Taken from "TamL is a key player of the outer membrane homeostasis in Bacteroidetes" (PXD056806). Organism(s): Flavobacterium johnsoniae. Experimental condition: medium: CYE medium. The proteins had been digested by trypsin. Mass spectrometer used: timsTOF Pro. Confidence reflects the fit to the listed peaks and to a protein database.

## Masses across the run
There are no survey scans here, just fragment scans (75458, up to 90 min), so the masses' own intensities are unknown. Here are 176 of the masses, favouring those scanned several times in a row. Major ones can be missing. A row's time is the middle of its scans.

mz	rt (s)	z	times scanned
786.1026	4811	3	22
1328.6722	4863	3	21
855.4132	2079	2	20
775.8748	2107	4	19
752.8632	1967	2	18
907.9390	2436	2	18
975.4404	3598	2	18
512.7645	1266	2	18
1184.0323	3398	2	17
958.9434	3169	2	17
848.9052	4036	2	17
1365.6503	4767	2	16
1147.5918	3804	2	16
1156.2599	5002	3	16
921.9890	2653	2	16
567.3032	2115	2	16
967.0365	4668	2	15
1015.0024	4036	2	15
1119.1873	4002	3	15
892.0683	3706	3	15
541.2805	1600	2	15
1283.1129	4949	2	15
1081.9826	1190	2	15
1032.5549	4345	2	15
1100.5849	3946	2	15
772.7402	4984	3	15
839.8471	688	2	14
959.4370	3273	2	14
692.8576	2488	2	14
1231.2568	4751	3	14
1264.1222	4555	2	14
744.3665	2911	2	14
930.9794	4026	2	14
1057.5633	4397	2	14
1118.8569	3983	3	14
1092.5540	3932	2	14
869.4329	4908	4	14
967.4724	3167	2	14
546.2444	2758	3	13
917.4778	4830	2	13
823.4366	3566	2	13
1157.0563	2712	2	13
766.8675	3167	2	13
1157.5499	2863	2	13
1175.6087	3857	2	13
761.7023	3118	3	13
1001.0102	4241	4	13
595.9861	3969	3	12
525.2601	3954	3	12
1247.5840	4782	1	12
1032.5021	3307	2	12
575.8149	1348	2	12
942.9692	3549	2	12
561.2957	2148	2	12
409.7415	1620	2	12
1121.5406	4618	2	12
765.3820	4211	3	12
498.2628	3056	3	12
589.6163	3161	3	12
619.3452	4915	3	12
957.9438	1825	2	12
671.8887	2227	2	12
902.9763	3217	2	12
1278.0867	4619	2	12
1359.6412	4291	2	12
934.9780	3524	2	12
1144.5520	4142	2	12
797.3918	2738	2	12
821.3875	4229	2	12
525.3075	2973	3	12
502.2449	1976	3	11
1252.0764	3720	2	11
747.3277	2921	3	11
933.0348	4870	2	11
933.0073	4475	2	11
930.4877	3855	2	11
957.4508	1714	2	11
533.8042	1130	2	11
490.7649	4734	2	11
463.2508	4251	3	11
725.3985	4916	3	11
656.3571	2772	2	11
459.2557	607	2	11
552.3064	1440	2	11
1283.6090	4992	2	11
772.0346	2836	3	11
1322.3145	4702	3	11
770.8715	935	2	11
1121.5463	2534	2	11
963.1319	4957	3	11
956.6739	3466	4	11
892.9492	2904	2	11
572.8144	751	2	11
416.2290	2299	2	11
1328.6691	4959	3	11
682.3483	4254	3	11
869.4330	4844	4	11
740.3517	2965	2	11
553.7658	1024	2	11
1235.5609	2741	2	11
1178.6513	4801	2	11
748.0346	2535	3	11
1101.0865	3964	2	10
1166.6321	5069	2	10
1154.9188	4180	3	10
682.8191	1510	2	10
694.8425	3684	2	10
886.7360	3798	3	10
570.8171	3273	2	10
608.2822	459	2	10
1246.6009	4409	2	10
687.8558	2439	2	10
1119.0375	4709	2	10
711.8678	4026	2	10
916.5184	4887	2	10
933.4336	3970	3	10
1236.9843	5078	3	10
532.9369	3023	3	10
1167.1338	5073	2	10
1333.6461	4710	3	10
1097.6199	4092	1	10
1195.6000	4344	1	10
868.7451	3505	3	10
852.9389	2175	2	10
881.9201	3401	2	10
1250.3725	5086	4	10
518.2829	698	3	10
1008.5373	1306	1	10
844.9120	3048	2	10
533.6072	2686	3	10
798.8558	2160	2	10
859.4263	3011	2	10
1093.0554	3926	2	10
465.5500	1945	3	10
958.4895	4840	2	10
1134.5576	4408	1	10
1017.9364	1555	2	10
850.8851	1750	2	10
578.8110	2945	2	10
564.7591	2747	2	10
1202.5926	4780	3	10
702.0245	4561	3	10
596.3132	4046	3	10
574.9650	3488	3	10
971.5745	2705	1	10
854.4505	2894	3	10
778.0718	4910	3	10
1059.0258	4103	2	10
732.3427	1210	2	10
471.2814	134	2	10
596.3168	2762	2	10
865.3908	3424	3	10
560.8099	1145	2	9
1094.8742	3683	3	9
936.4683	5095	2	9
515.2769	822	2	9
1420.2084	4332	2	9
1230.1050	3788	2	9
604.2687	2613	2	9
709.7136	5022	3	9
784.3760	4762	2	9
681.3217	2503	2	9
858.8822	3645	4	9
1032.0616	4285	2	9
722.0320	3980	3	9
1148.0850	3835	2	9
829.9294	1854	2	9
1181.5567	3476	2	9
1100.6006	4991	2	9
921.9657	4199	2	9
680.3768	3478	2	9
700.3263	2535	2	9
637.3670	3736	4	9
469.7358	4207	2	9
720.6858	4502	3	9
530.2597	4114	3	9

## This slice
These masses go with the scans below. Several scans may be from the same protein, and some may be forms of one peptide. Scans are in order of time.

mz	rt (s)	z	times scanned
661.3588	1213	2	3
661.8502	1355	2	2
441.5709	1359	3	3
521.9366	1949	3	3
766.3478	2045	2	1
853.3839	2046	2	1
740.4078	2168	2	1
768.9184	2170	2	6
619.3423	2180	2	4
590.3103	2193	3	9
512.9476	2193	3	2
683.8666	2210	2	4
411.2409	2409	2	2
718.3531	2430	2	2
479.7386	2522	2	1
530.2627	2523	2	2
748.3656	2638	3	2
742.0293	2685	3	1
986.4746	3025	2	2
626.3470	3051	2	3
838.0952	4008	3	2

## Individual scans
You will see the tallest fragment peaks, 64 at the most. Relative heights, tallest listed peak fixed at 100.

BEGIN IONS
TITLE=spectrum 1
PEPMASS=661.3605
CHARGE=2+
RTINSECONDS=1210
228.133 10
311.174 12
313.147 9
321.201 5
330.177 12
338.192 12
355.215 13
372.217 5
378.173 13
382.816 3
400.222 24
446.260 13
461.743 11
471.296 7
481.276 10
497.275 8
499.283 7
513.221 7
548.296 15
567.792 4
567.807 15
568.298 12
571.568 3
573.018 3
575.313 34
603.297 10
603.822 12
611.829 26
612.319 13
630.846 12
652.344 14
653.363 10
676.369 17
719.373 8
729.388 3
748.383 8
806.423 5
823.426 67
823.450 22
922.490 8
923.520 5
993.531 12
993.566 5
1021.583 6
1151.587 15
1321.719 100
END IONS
Peptide matches:
  VAGTAVFTEKNGK | high, 99%
From: Superoxide dismutase [Cu-Zn] (SAMN05444388_102317, A0A1M6XA51)
Interpreted peaks: {"b3": 228.13, "b4-H2O": 311.17, "y6-NH3++": 330.18, "b5": 400.22, "y8++": 461.74, "b6-H2O": 481.28, "y9++": 497.28, "b6": 499.28, "y11-NH3++": 567.79, "y5": 575.31, "y12-NH3++": 603.30, "y12++": 611.83, "parent-H2O++": 652.34, "y6": 676.37, "b8-H2O": 729.39, "y7": 823.43, "y8": 922.49, "y9": 993.53, "y11": 1151.59}

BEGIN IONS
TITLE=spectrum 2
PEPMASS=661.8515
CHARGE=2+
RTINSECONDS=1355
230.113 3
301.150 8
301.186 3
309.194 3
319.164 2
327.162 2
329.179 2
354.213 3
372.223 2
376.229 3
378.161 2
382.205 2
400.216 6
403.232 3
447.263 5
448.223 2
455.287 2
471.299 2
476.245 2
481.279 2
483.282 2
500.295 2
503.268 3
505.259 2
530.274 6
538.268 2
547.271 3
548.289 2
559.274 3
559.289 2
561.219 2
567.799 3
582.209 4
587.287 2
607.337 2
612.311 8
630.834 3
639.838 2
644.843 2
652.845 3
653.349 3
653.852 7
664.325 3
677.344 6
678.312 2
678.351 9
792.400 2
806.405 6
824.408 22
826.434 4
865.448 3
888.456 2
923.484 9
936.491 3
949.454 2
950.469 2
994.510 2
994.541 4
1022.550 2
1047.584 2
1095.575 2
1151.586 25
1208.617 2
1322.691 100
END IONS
Relative to scan 1, this peptide measures about 0.98 Da heavier. Shared peaks include that scan's b5. Moved by the same mass, divided by the ion's charge: scan 1's y6 to 677.34, y7 to 824.41, y8 to 923.48, y9 to 994.51, y12++ to 612.31.
Peptide matches:
  VAGTAVFTEKN[Deamidated]GK | fairly high, 90%
From: Superoxide dismutase [Cu-Zn] (SAMN05444388_102317, A0A1M6XA51)
Interpreted peaks: {"int(AGT)": 230.11, "y3-H2O": 301.15, "a4": 301.19, "y3": 319.16, "b4": 329.18, "a5": 372.22, "b5-H2O": 382.21, "b5": 400.22, "y4": 447.26, "b6-H2O": 481.28, "y10++": 548.29, "y5-NH3": 559.27, "y11-H2O++": 567.80, "y12++": 612.31, "parent-H2O++": 652.85, "parent-NH3++": 653.35, "y6": 677.34, "y7-H2O": 806.41, "y7": 824.41, "y8": 923.48, "y9": 994.51, "y10": 1095.58, "parent": 1322.69}

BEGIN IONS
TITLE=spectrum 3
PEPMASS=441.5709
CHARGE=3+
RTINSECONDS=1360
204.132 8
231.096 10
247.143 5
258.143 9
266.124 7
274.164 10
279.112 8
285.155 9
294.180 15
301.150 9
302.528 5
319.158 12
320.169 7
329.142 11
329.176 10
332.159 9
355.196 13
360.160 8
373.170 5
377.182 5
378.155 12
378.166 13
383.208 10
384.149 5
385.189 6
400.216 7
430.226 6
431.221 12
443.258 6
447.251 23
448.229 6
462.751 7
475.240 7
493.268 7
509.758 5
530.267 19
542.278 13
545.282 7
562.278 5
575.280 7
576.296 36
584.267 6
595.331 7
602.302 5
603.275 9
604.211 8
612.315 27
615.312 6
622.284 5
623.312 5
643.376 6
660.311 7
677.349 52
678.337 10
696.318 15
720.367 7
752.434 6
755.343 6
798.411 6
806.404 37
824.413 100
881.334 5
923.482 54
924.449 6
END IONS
The same neutral mass as scan 2, at another charge and at about the same time. Recurring here: scan 2's b4, b5, y3, y4, y6, y7, y8 and y12++.
Peptide matches:
  VAGTAVFTEKN[Deamidated]GK | fairly high, 95%
From: Superoxide dismutase [Cu-Zn] (SAMN05444388_102317, A0A1M6XA51)
Interpreted peaks: {"y2": 204.13, "int(TE)": 231.10, "int(VF)": 247.14, "int(EK)": 258.14, "y3-H2O": 301.15, "y3": 319.16, "b4": 329.18, "int(EKN[Deamidated])": 373.17, "int(FTE)": 378.17, "b5": 400.22, "y4-NH3": 430.23, "y4": 447.25, "y5": 576.30, "y12++": 612.32, "y6-NH3": 660.31, "y6": 677.35, "y7-H2O": 806.40, "y7": 824.41, "y8": 923.48}

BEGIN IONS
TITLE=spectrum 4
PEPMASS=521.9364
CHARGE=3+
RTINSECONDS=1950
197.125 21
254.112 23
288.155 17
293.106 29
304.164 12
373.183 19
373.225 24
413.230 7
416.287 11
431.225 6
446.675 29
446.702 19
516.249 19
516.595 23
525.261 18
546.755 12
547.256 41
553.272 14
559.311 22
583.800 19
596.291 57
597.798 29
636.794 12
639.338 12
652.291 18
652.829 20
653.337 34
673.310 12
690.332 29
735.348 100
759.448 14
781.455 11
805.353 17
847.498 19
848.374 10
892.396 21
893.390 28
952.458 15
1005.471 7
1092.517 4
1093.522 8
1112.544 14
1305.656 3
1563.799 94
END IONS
Peptide matches:
  KMIVSLSDHYQSR | high, 99%
From: Candidate d-4,5 unsaturated beta-glycuronidase Glycoside hydrolase family 88 (Fjoh_2406, A5FH92)
Interpreted peaks: {"int(SLS)": 288.16, "y3-NH3": 373.18, "b3": 373.23, "y7++": 446.70, "y9++": 546.76, "y4": 553.27, "y10++": 596.29, "y11++": 652.83, "y5-NH3": 673.31, "y5": 690.33, "b7": 759.45, "y6": 805.35, "y7": 892.40, "y8": 1005.47, "y9": 1092.52, "parent": 1563.80}

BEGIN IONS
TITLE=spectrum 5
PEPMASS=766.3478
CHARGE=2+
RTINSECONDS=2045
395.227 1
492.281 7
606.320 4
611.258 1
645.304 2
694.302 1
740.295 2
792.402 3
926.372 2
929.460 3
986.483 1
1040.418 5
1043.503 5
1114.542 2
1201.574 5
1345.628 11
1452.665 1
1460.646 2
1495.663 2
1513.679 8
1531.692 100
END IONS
Peptide matches:
  ADGSSAGGHWNPTFK | high, 99%
From: Superoxide dismutase [Cu-Zn] (SAMN05444388_102317, A0A1M6XA51)
Interpreted peaks: {"y3": 395.23, "y4": 492.28, "y5": 606.32, "b9": 740.30, "y6": 792.40, "b10": 926.37, "y7": 929.46, "y8": 986.48, "b11": 1040.42, "y9": 1043.50, "y10": 1114.54, "y11": 1201.57, "y13": 1345.63, "y14": 1460.65, "parent": 1531.69}

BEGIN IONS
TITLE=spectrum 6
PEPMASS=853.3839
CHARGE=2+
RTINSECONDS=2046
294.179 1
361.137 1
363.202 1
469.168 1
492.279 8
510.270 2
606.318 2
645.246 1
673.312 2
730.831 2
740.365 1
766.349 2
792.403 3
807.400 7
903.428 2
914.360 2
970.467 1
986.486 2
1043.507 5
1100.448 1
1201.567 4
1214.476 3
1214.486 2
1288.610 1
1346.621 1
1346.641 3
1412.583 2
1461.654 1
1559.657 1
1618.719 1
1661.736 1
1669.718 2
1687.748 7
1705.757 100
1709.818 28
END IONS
Compared with scan 5, the neutral mass is about 174.07 Da heavier. The peaks in common include scan 5's y4, y5, y6, y8, y9 and y11. Shifted by that mass: that scan's b9 to 914.36 (b11 here), b10 to 1100.45 (b12 here), b11 to 1214.49 (b13 here), y10 to 1288.61 (y12 here).
Peptide matches:
  SSADGSSAGGHWNPTFK | high, 99%
From: Superoxide dismutase [Cu-Zn] (SAMN05444388_102317, A0A1M6XA51)
Interpreted peaks: {"y2": 294.18, "b4": 361.14, "y4": 492.28, "y5": 606.32, "b8-H2O": 645.25, "y13++": 673.31, "y14++": 730.83, "y15++": 766.35, "y6": 792.40, "b11": 914.36, "y8": 986.49, "y9": 1043.51, "b12": 1100.45, "y11": 1201.57, "b13": 1214.49, "y12": 1288.61, "b15": 1412.58, "b16": 1559.66, "y16": 1618.72, "parent": 1705.76}

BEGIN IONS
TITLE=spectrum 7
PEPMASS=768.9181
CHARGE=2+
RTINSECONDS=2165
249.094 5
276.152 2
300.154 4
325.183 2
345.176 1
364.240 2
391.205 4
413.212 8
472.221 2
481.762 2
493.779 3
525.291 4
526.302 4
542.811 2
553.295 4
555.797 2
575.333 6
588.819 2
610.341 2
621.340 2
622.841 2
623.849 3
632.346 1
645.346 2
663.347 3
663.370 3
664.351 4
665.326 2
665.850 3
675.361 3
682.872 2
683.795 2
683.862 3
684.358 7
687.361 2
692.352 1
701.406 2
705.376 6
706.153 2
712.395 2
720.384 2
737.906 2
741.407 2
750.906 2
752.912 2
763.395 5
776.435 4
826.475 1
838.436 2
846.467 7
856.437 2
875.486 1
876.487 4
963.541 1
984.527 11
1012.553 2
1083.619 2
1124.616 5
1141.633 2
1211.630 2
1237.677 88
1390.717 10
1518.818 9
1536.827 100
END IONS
Peptide matches:
  GLEPGVHAIHIHEK | high, 99%
From: Superoxide dismutase [Cu-Zn] (SAMN05444388_102317, A0A1M6XA51)
Interpreted peaks: {"y2": 276.15, "b3": 300.15, "int(PGVH)": 391.21, "y3": 413.21, "y4": 526.30, "b6": 553.30, "y11-H2O++": 610.34, "y5-H2O": 645.35, "y5": 663.35, "y12++": 683.86, "y6": 776.44, "y8": 984.53, "b11": 1124.62, "y11": 1237.68, "b13": 1390.72, "parent": 1536.83}

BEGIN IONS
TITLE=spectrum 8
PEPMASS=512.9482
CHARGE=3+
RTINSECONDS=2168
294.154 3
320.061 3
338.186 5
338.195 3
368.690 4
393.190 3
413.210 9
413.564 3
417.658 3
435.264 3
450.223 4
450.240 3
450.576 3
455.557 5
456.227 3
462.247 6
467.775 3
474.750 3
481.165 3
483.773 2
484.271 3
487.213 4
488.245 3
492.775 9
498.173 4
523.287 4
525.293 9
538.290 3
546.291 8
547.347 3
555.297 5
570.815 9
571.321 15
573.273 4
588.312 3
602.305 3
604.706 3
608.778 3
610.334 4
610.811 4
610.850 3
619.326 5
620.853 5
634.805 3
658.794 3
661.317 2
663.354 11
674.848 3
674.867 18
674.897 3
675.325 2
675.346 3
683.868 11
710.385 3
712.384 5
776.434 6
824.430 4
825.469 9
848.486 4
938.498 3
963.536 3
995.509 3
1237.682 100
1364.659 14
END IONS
The same neutral mass as scan 7, at another charge and at about the same time. Shared peaks include that scan's y3, y5, y6, y11 and y12++.
Peptide matches:
  GLEPGVHAIHIHEK | high, 99%
From: Superoxide dismutase [Cu-Zn] (SAMN05444388_102317, A0A1M6XA51)
Interpreted peaks: {"int(GVH)": 294.15, "y3": 413.21, "int(PGVHA)": 462.25, "y8-H2O++": 483.77, "y8-H2O++ M+1": 484.27, "y8++": 492.78, "y10++": 570.82, "y11-H2O++": 610.33, "y5": 663.35, "y12-H2O++": 674.87, "y12-NH3++": 675.35, "y12++": 683.87, "y6": 776.43, "y11": 1237.68}

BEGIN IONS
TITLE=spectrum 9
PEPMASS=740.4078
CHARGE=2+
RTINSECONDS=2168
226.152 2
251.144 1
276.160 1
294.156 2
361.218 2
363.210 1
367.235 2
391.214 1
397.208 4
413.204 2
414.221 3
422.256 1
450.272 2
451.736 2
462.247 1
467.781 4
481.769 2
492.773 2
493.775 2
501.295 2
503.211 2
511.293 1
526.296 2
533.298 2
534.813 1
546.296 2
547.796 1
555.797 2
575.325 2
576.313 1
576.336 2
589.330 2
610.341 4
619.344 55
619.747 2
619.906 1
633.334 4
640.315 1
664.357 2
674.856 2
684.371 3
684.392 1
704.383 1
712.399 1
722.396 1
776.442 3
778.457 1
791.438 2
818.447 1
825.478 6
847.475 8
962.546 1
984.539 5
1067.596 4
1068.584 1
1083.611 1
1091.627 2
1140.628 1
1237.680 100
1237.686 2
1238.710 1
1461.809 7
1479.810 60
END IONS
Against scan 7, the neutral mass is about 57.02 Da lighter. The peaks in common include scan 7's y2, y4, y6, y8 and y11. Moved by the same mass: that scan's b11 to 1067.60 (b10 here).
Peptide matches:
  LEPGVHAIHIHEK | high, 99%
From: Superoxide dismutase [Cu-Zn] (SAMN05444388_102317, A0A1M6XA51)
Interpreted peaks: {"y2": 276.16, "int(GVH)": 294.16, "b4": 397.21, "int(PGVHA)": 462.25, "y8++": 492.77, "int(IHIH)": 501.30, "y4": 526.30, "y9-H2O++": 533.30, "y11-H2O++": 610.34, "y11++": 619.34, "b6": 633.33, "y12-H2O++": 674.86, "b7": 704.38, "y6": 776.44, "y7": 847.48, "y8": 984.54, "b10": 1067.60, "y9": 1083.61, "y10": 1140.63, "y11": 1237.68, "parent": 1479.81}

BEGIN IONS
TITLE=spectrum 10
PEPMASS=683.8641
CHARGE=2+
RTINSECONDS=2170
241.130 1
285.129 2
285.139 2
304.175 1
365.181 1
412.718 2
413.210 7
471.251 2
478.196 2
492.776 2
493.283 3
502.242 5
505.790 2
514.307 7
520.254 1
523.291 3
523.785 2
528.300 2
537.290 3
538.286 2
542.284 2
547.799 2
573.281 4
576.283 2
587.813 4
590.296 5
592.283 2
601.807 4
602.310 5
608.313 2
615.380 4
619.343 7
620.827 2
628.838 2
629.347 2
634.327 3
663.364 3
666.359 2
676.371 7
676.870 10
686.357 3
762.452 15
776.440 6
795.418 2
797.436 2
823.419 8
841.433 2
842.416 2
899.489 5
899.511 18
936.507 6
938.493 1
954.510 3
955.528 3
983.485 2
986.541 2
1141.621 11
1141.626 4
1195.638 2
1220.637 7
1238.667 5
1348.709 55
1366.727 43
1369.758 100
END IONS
Relative to scan 9, this peptide measures about 113.09 Da lighter. Recurring here: scan 9's y6, y8++ and y11++. Moved by the same mass: scan 9's b6 to 520.25 (b5 here), b10 to 954.51 (b9 here), y4 to 413.21 (y3 here).
Peptide matches:
  EPGVHAIHIHEK | high, 99%
From: Superoxide dismutase [Cu-Zn] (SAMN05444388_102317, A0A1M6XA51)
Interpreted peaks: {"b4-H2O": 365.18, "y3": 413.21, "y8++": 492.78, "b5-H2O": 502.24, "b5": 520.25, "b10-H2O++": 537.29, "b6-H2O": 573.28, "b11-H2O++": 601.81, "b11-H2O++ M+1": 602.31, "y11++": 619.34, "y5": 663.36, "b7-H2O": 686.36, "y6": 776.44, "b8-H2O": 823.42, "b8": 841.43, "b9-H2O": 936.51, "b9": 954.51, "b11": 1220.64, "parent": 1366.73}

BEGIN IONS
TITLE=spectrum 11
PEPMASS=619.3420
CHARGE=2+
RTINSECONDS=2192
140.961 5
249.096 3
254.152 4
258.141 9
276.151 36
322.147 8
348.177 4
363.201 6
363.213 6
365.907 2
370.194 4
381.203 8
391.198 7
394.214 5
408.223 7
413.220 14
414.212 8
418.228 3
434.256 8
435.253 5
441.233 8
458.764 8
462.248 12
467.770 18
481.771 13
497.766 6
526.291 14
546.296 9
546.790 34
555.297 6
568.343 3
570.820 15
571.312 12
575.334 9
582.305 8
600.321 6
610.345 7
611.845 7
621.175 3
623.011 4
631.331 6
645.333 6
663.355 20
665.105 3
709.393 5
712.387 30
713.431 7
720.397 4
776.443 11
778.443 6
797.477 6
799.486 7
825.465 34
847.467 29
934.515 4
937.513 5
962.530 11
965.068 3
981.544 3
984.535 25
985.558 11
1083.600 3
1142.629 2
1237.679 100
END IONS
Against scan 10, the neutral mass is about 129.04 Da lighter. Recurring here: that scan's y3, y5 and y6. Moved by the same mass: that scan's b8 to 712.39 (b7 here), b9 to 825.47 (b8 here).
Peptide matches:
  PGVHAIHIHEK | high, 99%
From: Superoxide dismutase [Cu-Zn] (SAMN05444388_102317, A0A1M6XA51)
Interpreted peaks: {"b3": 254.15, "y2-H2O": 258.14, "y2": 276.15, "y3": 413.22, "b5": 462.25, "b9++": 481.77, "y4": 526.29, "b10++": 546.30, "y10++": 570.82, "b6": 575.33, "parent-H2O++": 610.35, "y5": 663.36, "b7": 712.39, "y6": 776.44, "a8": 797.48, "b8": 825.47, "y7": 847.47, "b9": 962.53, "y8": 984.54, "y9": 1083.60, "parent": 1237.68}

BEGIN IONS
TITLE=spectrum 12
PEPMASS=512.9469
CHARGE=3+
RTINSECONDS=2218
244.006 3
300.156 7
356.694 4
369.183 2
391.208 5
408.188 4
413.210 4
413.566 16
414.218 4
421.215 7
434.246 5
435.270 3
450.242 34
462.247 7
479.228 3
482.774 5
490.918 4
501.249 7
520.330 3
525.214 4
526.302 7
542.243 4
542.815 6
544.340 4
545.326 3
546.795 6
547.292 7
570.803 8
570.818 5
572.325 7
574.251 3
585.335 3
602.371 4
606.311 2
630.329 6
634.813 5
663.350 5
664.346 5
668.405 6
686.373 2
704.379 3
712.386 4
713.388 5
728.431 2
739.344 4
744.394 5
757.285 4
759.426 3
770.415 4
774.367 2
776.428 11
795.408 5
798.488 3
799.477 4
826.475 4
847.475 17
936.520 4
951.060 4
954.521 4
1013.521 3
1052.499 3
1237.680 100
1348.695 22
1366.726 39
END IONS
Same neutral mass as scan 7, at another charge. Shared peaks include that scan's b3, y3, y4, y5, y6 and y11.
Peptide matches:
  GLEPGVHAIHIHEK | high, 99%
From: Superoxide dismutase [Cu-Zn] (SAMN05444388_102317, A0A1M6XA51)
Interpreted peaks: {"b3": 300.16, "int(PGVH)": 391.21, "y3": 413.21, "int(AIHI)": 435.27, "int(PGVHA)": 462.25, "y4": 526.30, "y10++": 570.82, "y5": 663.35, "y6-NH3": 759.43, "y6": 776.43, "y7": 847.48, "y11": 1237.68, "y12-H2O": 1348.70, "y12": 1366.73}

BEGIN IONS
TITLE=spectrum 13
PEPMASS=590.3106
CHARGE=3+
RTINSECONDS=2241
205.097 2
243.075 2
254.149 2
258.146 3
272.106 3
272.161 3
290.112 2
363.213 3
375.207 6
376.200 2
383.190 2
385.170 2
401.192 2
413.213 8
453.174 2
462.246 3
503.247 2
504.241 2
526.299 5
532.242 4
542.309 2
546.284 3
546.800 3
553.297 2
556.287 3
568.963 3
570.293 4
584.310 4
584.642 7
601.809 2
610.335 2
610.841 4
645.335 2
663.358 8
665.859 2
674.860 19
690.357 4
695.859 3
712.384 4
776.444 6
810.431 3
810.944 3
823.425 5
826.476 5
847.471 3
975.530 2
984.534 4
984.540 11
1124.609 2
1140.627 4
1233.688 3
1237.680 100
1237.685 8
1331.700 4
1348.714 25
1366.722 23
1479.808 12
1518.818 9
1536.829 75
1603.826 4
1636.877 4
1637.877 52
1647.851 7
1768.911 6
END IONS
Against scan 8, the neutral mass is about 232.09 Da heavier. The peaks in common include that scan's y3, y5, y6 and y11.
Peptide matches:
  MTGLEPGVHAIHIHEK | high, 99%
From: Superoxide dismutase [Cu-Zn] (SAMN05444388_102317, A0A1M6XA51)
Interpreted peaks: {"a2": 205.10, "int(PGV)": 254.15, "y2-H2O": 258.15, "b3-H2O": 272.11, "int(TGL)": 272.16, "int(EPGV)": 383.19, "y3": 413.21, "int(PGVHA)": 462.25, "y4": 526.30, "b5": 532.24, "y9++": 542.31, "parent-H2O+++": 584.31, "parent-H2O+++ M+1": 584.64, "y11-H2O++": 610.34, "y5": 663.36, "y12-H2O++": 674.86, "y6": 776.44, "y15-H2O++": 810.43, "y7": 847.47, "y8": 984.54, "y10": 1140.63, "y11": 1237.68, "y12-H2O": 1348.71, "y12": 1366.72, "y13": 1479.81, "y14-H2O": 1518.82, "y14": 1536.83, "y15": 1637.88, "parent": 1768.91}

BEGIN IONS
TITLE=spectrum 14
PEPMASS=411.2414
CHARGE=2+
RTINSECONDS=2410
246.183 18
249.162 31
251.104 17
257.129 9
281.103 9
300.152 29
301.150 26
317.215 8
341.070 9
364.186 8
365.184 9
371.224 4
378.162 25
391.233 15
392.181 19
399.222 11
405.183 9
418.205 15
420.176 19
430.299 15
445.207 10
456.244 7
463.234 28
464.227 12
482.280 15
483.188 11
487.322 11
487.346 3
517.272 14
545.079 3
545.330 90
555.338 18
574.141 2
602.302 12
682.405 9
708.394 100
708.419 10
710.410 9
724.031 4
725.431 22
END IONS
Peptide matches:
  LYDIAVK | high, 99%
From: Candidate d-4,5 unsaturated beta-glycuronidase Glycoside hydrolase family 88 (Fjoh_2406, A5FH92)
Interpreted peaks: {"y2": 246.18, "a2": 249.16, "y3": 317.22, "a3": 364.19, "b3": 392.18, "int(DIAV)": 399.22, "y4": 430.30, "y5": 545.33, "y6": 708.39}

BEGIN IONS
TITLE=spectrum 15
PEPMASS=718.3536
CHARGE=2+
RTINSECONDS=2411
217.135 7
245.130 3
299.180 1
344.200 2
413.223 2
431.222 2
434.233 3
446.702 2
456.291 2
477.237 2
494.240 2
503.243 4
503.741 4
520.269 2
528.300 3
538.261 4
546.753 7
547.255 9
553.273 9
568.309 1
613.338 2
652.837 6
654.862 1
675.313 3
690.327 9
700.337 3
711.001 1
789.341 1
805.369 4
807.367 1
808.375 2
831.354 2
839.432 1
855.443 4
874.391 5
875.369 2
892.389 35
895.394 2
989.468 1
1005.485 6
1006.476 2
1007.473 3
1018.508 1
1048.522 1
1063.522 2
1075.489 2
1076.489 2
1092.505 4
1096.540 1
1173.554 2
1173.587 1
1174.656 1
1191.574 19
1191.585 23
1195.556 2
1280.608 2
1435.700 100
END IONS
Relative to scan 4, this peptide measures about 128.09 Da lighter. Shared peaks include scan 4's y5, y6, y7, y7++, y8, y9, y9++ and y11++. Moved by the same mass: that scan's b3 to 245.13 (b2 here).
Peptide matches:
  MIVSLSDHYQSR | high, 99%
From: Candidate d-4,5 unsaturated beta-glycuronidase Glycoside hydrolase family 88 (Fjoh_2406, A5FH92)
Interpreted peaks: {"a2": 217.14, "b2": 245.13, "b3": 344.20, "b4-H2O": 413.22, "y7++": 446.70, "y8-H2O++": 494.24, "y8++": 503.24, "y8++ M+1": 503.74, "y9++": 546.75, "y9++ M+1": 547.26, "y4": 553.27, "b6-H2O": 613.34, "y11++": 652.84, "y5": 690.33, "y6": 805.37, "y7-H2O": 874.39, "y7-NH3": 875.37, "y7": 892.39, "y8": 1005.49, "y9-NH3": 1075.49, "y9-NH3 M+1": 1076.49, "y9": 1092.51, "y10-H2O": 1173.55, "y10": 1191.57, "parent": 1435.70}

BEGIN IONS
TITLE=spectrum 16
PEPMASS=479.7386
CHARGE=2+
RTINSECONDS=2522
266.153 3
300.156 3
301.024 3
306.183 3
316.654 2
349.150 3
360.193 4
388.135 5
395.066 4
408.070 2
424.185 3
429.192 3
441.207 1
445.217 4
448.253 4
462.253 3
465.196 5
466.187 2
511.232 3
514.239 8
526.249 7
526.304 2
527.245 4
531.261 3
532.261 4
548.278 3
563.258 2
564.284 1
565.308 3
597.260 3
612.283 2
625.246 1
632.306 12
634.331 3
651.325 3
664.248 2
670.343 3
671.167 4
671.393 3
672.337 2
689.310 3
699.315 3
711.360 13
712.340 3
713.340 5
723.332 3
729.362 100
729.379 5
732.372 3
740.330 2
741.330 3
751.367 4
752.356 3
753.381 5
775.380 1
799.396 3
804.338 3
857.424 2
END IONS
Peptide matches:
  TQPTGNAGGR | high, 98%
From: Superoxide dismutase [Cu-Zn] (SAMN05444388_102317, A0A1M6XA51)
Interpreted peaks: {"y7++": 316.65, "y4": 360.19, "int(PTGNA)": 441.21, "y6-NH3": 514.24, "y6": 531.26, "y7": 632.31, "y8-H2O": 711.36, "y8-NH3": 712.34, "y8": 729.36, "y9": 857.42}

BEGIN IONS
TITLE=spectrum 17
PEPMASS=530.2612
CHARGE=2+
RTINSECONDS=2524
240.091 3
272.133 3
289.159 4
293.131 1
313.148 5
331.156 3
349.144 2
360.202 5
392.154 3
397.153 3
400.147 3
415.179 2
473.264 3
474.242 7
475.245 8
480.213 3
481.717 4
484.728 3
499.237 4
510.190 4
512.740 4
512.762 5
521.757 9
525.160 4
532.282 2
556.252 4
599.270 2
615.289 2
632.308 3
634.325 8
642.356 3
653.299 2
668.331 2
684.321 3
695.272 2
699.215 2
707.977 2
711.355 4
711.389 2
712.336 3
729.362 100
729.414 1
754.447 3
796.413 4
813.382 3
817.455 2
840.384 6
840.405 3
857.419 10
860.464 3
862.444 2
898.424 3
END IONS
Relative to scan 16, this peptide measures about 101.05 Da heavier. The peaks in common include that scan's y4, y7, y8 and y9.
Peptide matches:
  TTQPTGNAGGR | high, 99%
From: Superoxide dismutase [Cu-Zn] (SAMN05444388_102317, A0A1M6XA51)
Interpreted peaks: {"y3-NH3": 272.13, "y3": 289.16, "b3-H2O": 313.15, "b3": 331.16, "y4": 360.20, "y5": 474.24, "parent-NH3++": 521.76, "y7-NH3": 615.29, "y7": 632.31, "y8-H2O": 711.36, "y8-NH3": 712.34, "y8": 729.36, "y9-NH3": 840.41, "y9": 857.42}

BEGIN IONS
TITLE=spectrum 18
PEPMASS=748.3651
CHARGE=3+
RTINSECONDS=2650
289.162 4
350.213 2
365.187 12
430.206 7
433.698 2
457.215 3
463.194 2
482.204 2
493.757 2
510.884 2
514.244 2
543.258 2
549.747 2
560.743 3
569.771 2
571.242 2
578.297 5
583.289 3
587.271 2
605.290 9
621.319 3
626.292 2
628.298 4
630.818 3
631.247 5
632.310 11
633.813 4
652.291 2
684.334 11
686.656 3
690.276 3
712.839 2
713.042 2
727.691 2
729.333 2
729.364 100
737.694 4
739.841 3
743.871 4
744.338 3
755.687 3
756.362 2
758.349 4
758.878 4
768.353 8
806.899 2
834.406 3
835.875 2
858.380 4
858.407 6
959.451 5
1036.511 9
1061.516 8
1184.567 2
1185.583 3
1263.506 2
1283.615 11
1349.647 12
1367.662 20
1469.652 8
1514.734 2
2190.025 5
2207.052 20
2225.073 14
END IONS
Relative to scan 17, the neutral mass is about 1183.57 Da heavier. The peaks in common include scan 17's y3, y7 and y8. Moved by the same mass: that scan's b3 to 1514.73 (b14 here).
Peptide matches:
  GLIVHQGTDDFTTQ[Deamidated]PTGNAGGR | fairly high, 90%
From: Superoxide dismutase [Cu-Zn] (SAMN05444388_102317, A0A1M6XA51)
Interpreted peaks: {"y3": 289.16, "y8++": 365.19, "y5-NH3": 457.22, "y6-NH3": 514.24, "b11-H2O++": 583.29, "y7": 632.31, "b12-H2O++": 633.81, "b13-H2O++": 684.33, "y8": 729.36, "y9": 858.41, "y10": 959.45, "b10": 1036.51, "b13-H2O": 1367.66, "b14": 1514.73}

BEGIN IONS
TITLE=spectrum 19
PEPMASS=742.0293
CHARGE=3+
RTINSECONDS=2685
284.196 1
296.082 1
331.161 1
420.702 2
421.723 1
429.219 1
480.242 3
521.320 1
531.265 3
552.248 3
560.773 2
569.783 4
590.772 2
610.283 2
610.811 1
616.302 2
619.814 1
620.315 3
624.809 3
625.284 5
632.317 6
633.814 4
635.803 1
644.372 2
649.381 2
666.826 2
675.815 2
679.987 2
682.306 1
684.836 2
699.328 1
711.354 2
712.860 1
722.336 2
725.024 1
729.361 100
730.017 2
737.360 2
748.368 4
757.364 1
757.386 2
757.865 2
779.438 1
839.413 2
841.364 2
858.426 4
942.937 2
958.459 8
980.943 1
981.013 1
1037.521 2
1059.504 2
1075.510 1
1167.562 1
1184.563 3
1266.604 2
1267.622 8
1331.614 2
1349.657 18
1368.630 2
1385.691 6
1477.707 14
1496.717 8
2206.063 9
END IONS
Peptide matches:
  GLIVHQGT[Dehydrated]DDFTTQPTGNAGGR | very low, 15%
  GLIVHQGTD[Dehydrated]DFTTQPTGNAGGR | very low, 10%
  GLIVHQGTDD[Dehydrated]FTTQPTGNAGGR | very low, 10%
From: Superoxide dismutase [Cu-Zn] (SAMN05444388_102317, A0A1M6XA51), if the peptide is right
Interpreted peaks (top candidate): {"b3": 284.20, "int(TTQ)": 331.16, "y9-NH3++": 420.70, "y9++": 429.22, "y6": 531.27, "b12-H2O++": 624.81, "b12-NH3++": 625.28, "y7": 632.32, "b12++": 633.81, "b13-NH3++": 675.82, "y8-H2O": 711.35, "y8": 729.36, "b14++": 748.37, "y9-H2O": 839.41, "y10": 958.46, "y11": 1059.50, "y21-NH3++": 1075.51, "b12": 1266.60, "b13-H2O": 1349.66, "b14-H2O": 1477.71}

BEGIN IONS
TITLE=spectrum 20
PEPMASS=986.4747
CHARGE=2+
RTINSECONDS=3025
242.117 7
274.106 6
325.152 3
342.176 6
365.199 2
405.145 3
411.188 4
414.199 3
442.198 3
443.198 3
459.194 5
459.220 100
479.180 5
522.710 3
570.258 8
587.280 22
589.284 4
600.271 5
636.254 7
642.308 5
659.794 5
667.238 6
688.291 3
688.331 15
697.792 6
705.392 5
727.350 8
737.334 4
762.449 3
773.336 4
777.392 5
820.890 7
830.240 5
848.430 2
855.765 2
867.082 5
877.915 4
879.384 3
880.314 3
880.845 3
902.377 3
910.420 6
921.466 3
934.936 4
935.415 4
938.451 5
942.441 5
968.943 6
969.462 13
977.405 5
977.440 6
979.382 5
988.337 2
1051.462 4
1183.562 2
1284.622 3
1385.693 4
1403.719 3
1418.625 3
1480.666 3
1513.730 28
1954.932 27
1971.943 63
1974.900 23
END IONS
Peptide matches:
  GLIVHQGTDDFTTQPTGNA | fairly high, 90%
From: Superoxide dismutase [Cu-Zn] (SAMN05444388_102317, A0A1M6XA51)
Interpreted peaks: {"int(GTD)": 274.11, "y5-NH3": 442.20, "y5": 459.22, "int(TDDF)": 479.18, "y6-NH3": 570.26, "y6": 587.28, "y7": 688.33, "b7": 705.39, "b9": 921.47, "y10": 1051.46, "b11": 1183.56, "b12": 1284.62, "b13": 1385.69, "b14": 1513.73, "parent": 1971.94}

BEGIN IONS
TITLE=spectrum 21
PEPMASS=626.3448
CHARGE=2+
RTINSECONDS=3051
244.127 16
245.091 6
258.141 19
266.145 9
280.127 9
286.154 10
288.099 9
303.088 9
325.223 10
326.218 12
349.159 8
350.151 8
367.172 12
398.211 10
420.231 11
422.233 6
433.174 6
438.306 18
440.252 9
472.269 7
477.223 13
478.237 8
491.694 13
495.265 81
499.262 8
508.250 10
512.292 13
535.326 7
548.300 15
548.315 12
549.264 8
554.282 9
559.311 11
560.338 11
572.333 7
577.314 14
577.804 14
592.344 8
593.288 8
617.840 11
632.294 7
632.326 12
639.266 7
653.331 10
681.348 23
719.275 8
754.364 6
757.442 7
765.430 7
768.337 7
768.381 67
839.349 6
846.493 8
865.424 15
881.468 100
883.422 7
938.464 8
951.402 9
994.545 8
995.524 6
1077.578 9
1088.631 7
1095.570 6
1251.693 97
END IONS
Peptide matches:
  VGTILSWPHNK | high, 99%
From: Candidate d-4,5 unsaturated beta-glycuronidase Glycoside hydrolase family 88 (Fjoh_2406, A5FH92)
Interpreted peaks: {"y2-NH3": 244.13, "b3": 258.14, "int(PHN)": 349.16, "y3": 398.21, "y4-NH3": 478.24, "y4": 495.27, "y9++": 548.30, "parent-NH3++": 617.84, "y5": 681.35, "y6": 768.38, "y7": 881.47, "y8": 994.55, "y9-H2O": 1077.58}

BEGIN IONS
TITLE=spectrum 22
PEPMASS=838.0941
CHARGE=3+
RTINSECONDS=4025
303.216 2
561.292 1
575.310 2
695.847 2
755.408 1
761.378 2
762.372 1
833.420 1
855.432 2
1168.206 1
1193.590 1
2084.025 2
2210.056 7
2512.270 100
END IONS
Peptide matches: no confident match

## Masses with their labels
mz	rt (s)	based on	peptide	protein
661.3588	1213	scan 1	VAGTAVFTEKNGK	Superoxide dismutase [Cu-Zn] (A0A1M6XA51)
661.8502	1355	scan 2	VAGTAVFTEKN[Deamidated]GK	Superoxide dismutase [Cu-Zn] (A0A1M6XA51)
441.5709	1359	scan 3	VAGTAVFTEKN[Deamidated]GK	Superoxide dismutase [Cu-Zn] (A0A1M6XA51)
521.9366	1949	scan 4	KMIVSLSDHYQSR	Candidate d-4,5 unsaturated beta-glycuronidase Glycoside hydrolase family 88 (A5FH92)
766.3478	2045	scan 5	ADGSSAGGHWNPTFK	Superoxide dismutase [Cu-Zn] (A0A1M6XA51)
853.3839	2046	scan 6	SSADGSSAGGHWNPTFK	Superoxide dismutase [Cu-Zn] (A0A1M6XA51)
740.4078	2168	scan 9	LEPGVHAIHIHEK	Superoxide dismutase [Cu-Zn] (A0A1M6XA51)
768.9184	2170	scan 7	GLEPGVHAIHIHEK	Superoxide dismutase [Cu-Zn] (A0A1M6XA51)
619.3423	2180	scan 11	PGVHAIHIHEK	Superoxide dismutase [Cu-Zn] (A0A1M6XA51)
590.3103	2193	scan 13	MTGLEPGVHAIHIHEK	Superoxide dismutase [Cu-Zn] (A0A1M6XA51)
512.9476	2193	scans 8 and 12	GLEPGVHAIHIHEK	Superoxide dismutase [Cu-Zn] (A0A1M6XA51)
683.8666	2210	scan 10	EPGVHAIHIHEK	Superoxide dismutase [Cu-Zn] (A0A1M6XA51)
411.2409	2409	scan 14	LYDIAVK	Candidate d-4,5 unsaturated beta-glycuronidase Glycoside hydrolase family 88 (A5FH92)
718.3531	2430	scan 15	MIVSLSDHYQSR	Candidate d-4,5 unsaturated beta-glycuronidase Glycoside hydrolase family 88 (A5FH92)
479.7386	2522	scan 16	TQPTGNAGGR	Superoxide dismutase [Cu-Zn] (A0A1M6XA51)
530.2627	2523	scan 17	TTQPTGNAGGR	Superoxide dismutase [Cu-Zn] (A0A1M6XA51)
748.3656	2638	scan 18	GLIVHQGTDDFTTQ[Deamidated]PTGNAGGR	Superoxide dismutase [Cu-Zn] (A0A1M6XA51)
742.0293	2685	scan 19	GLIVHQGT[Dehydrated]DDFTTQPTGNAGGR (only a guess)	Superoxide dismutase [Cu-Zn] (A0A1M6XA51), if the peptide is right
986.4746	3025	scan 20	GLIVHQGTDDFTTQPTGNA	Superoxide dismutase [Cu-Zn] (A0A1M6XA51)
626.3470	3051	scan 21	VGTILSWPHNK	Candidate d-4,5 unsaturated beta-glycuronidase Glycoside hydrolase family 88 (A5FH92)
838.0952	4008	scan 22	unknown	-

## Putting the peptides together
- Scans 1, 2, 3, 5, 6, 7, 8, 9, 10, 11, 12, 13, 16, 17, 18 and 20: 12 peptides of Superoxide dismutase [Cu-Zn] (SAMN05444388_102317, A0A1M6XA51). These scans cover residues 42-54, 61-76, 80-96 and 146-167 of its 175 residues. Scan 19 may belong here too.
- Scans 4, 14, 15 and 21: 4 peptides of Candidate d-4,5 unsaturated beta-glycuronidase Glycoside hydrolase family 88 (Fjoh_2406, A5FH92). These scans cover residues 156-166, 195-201 and 338-350 of its 392 residues.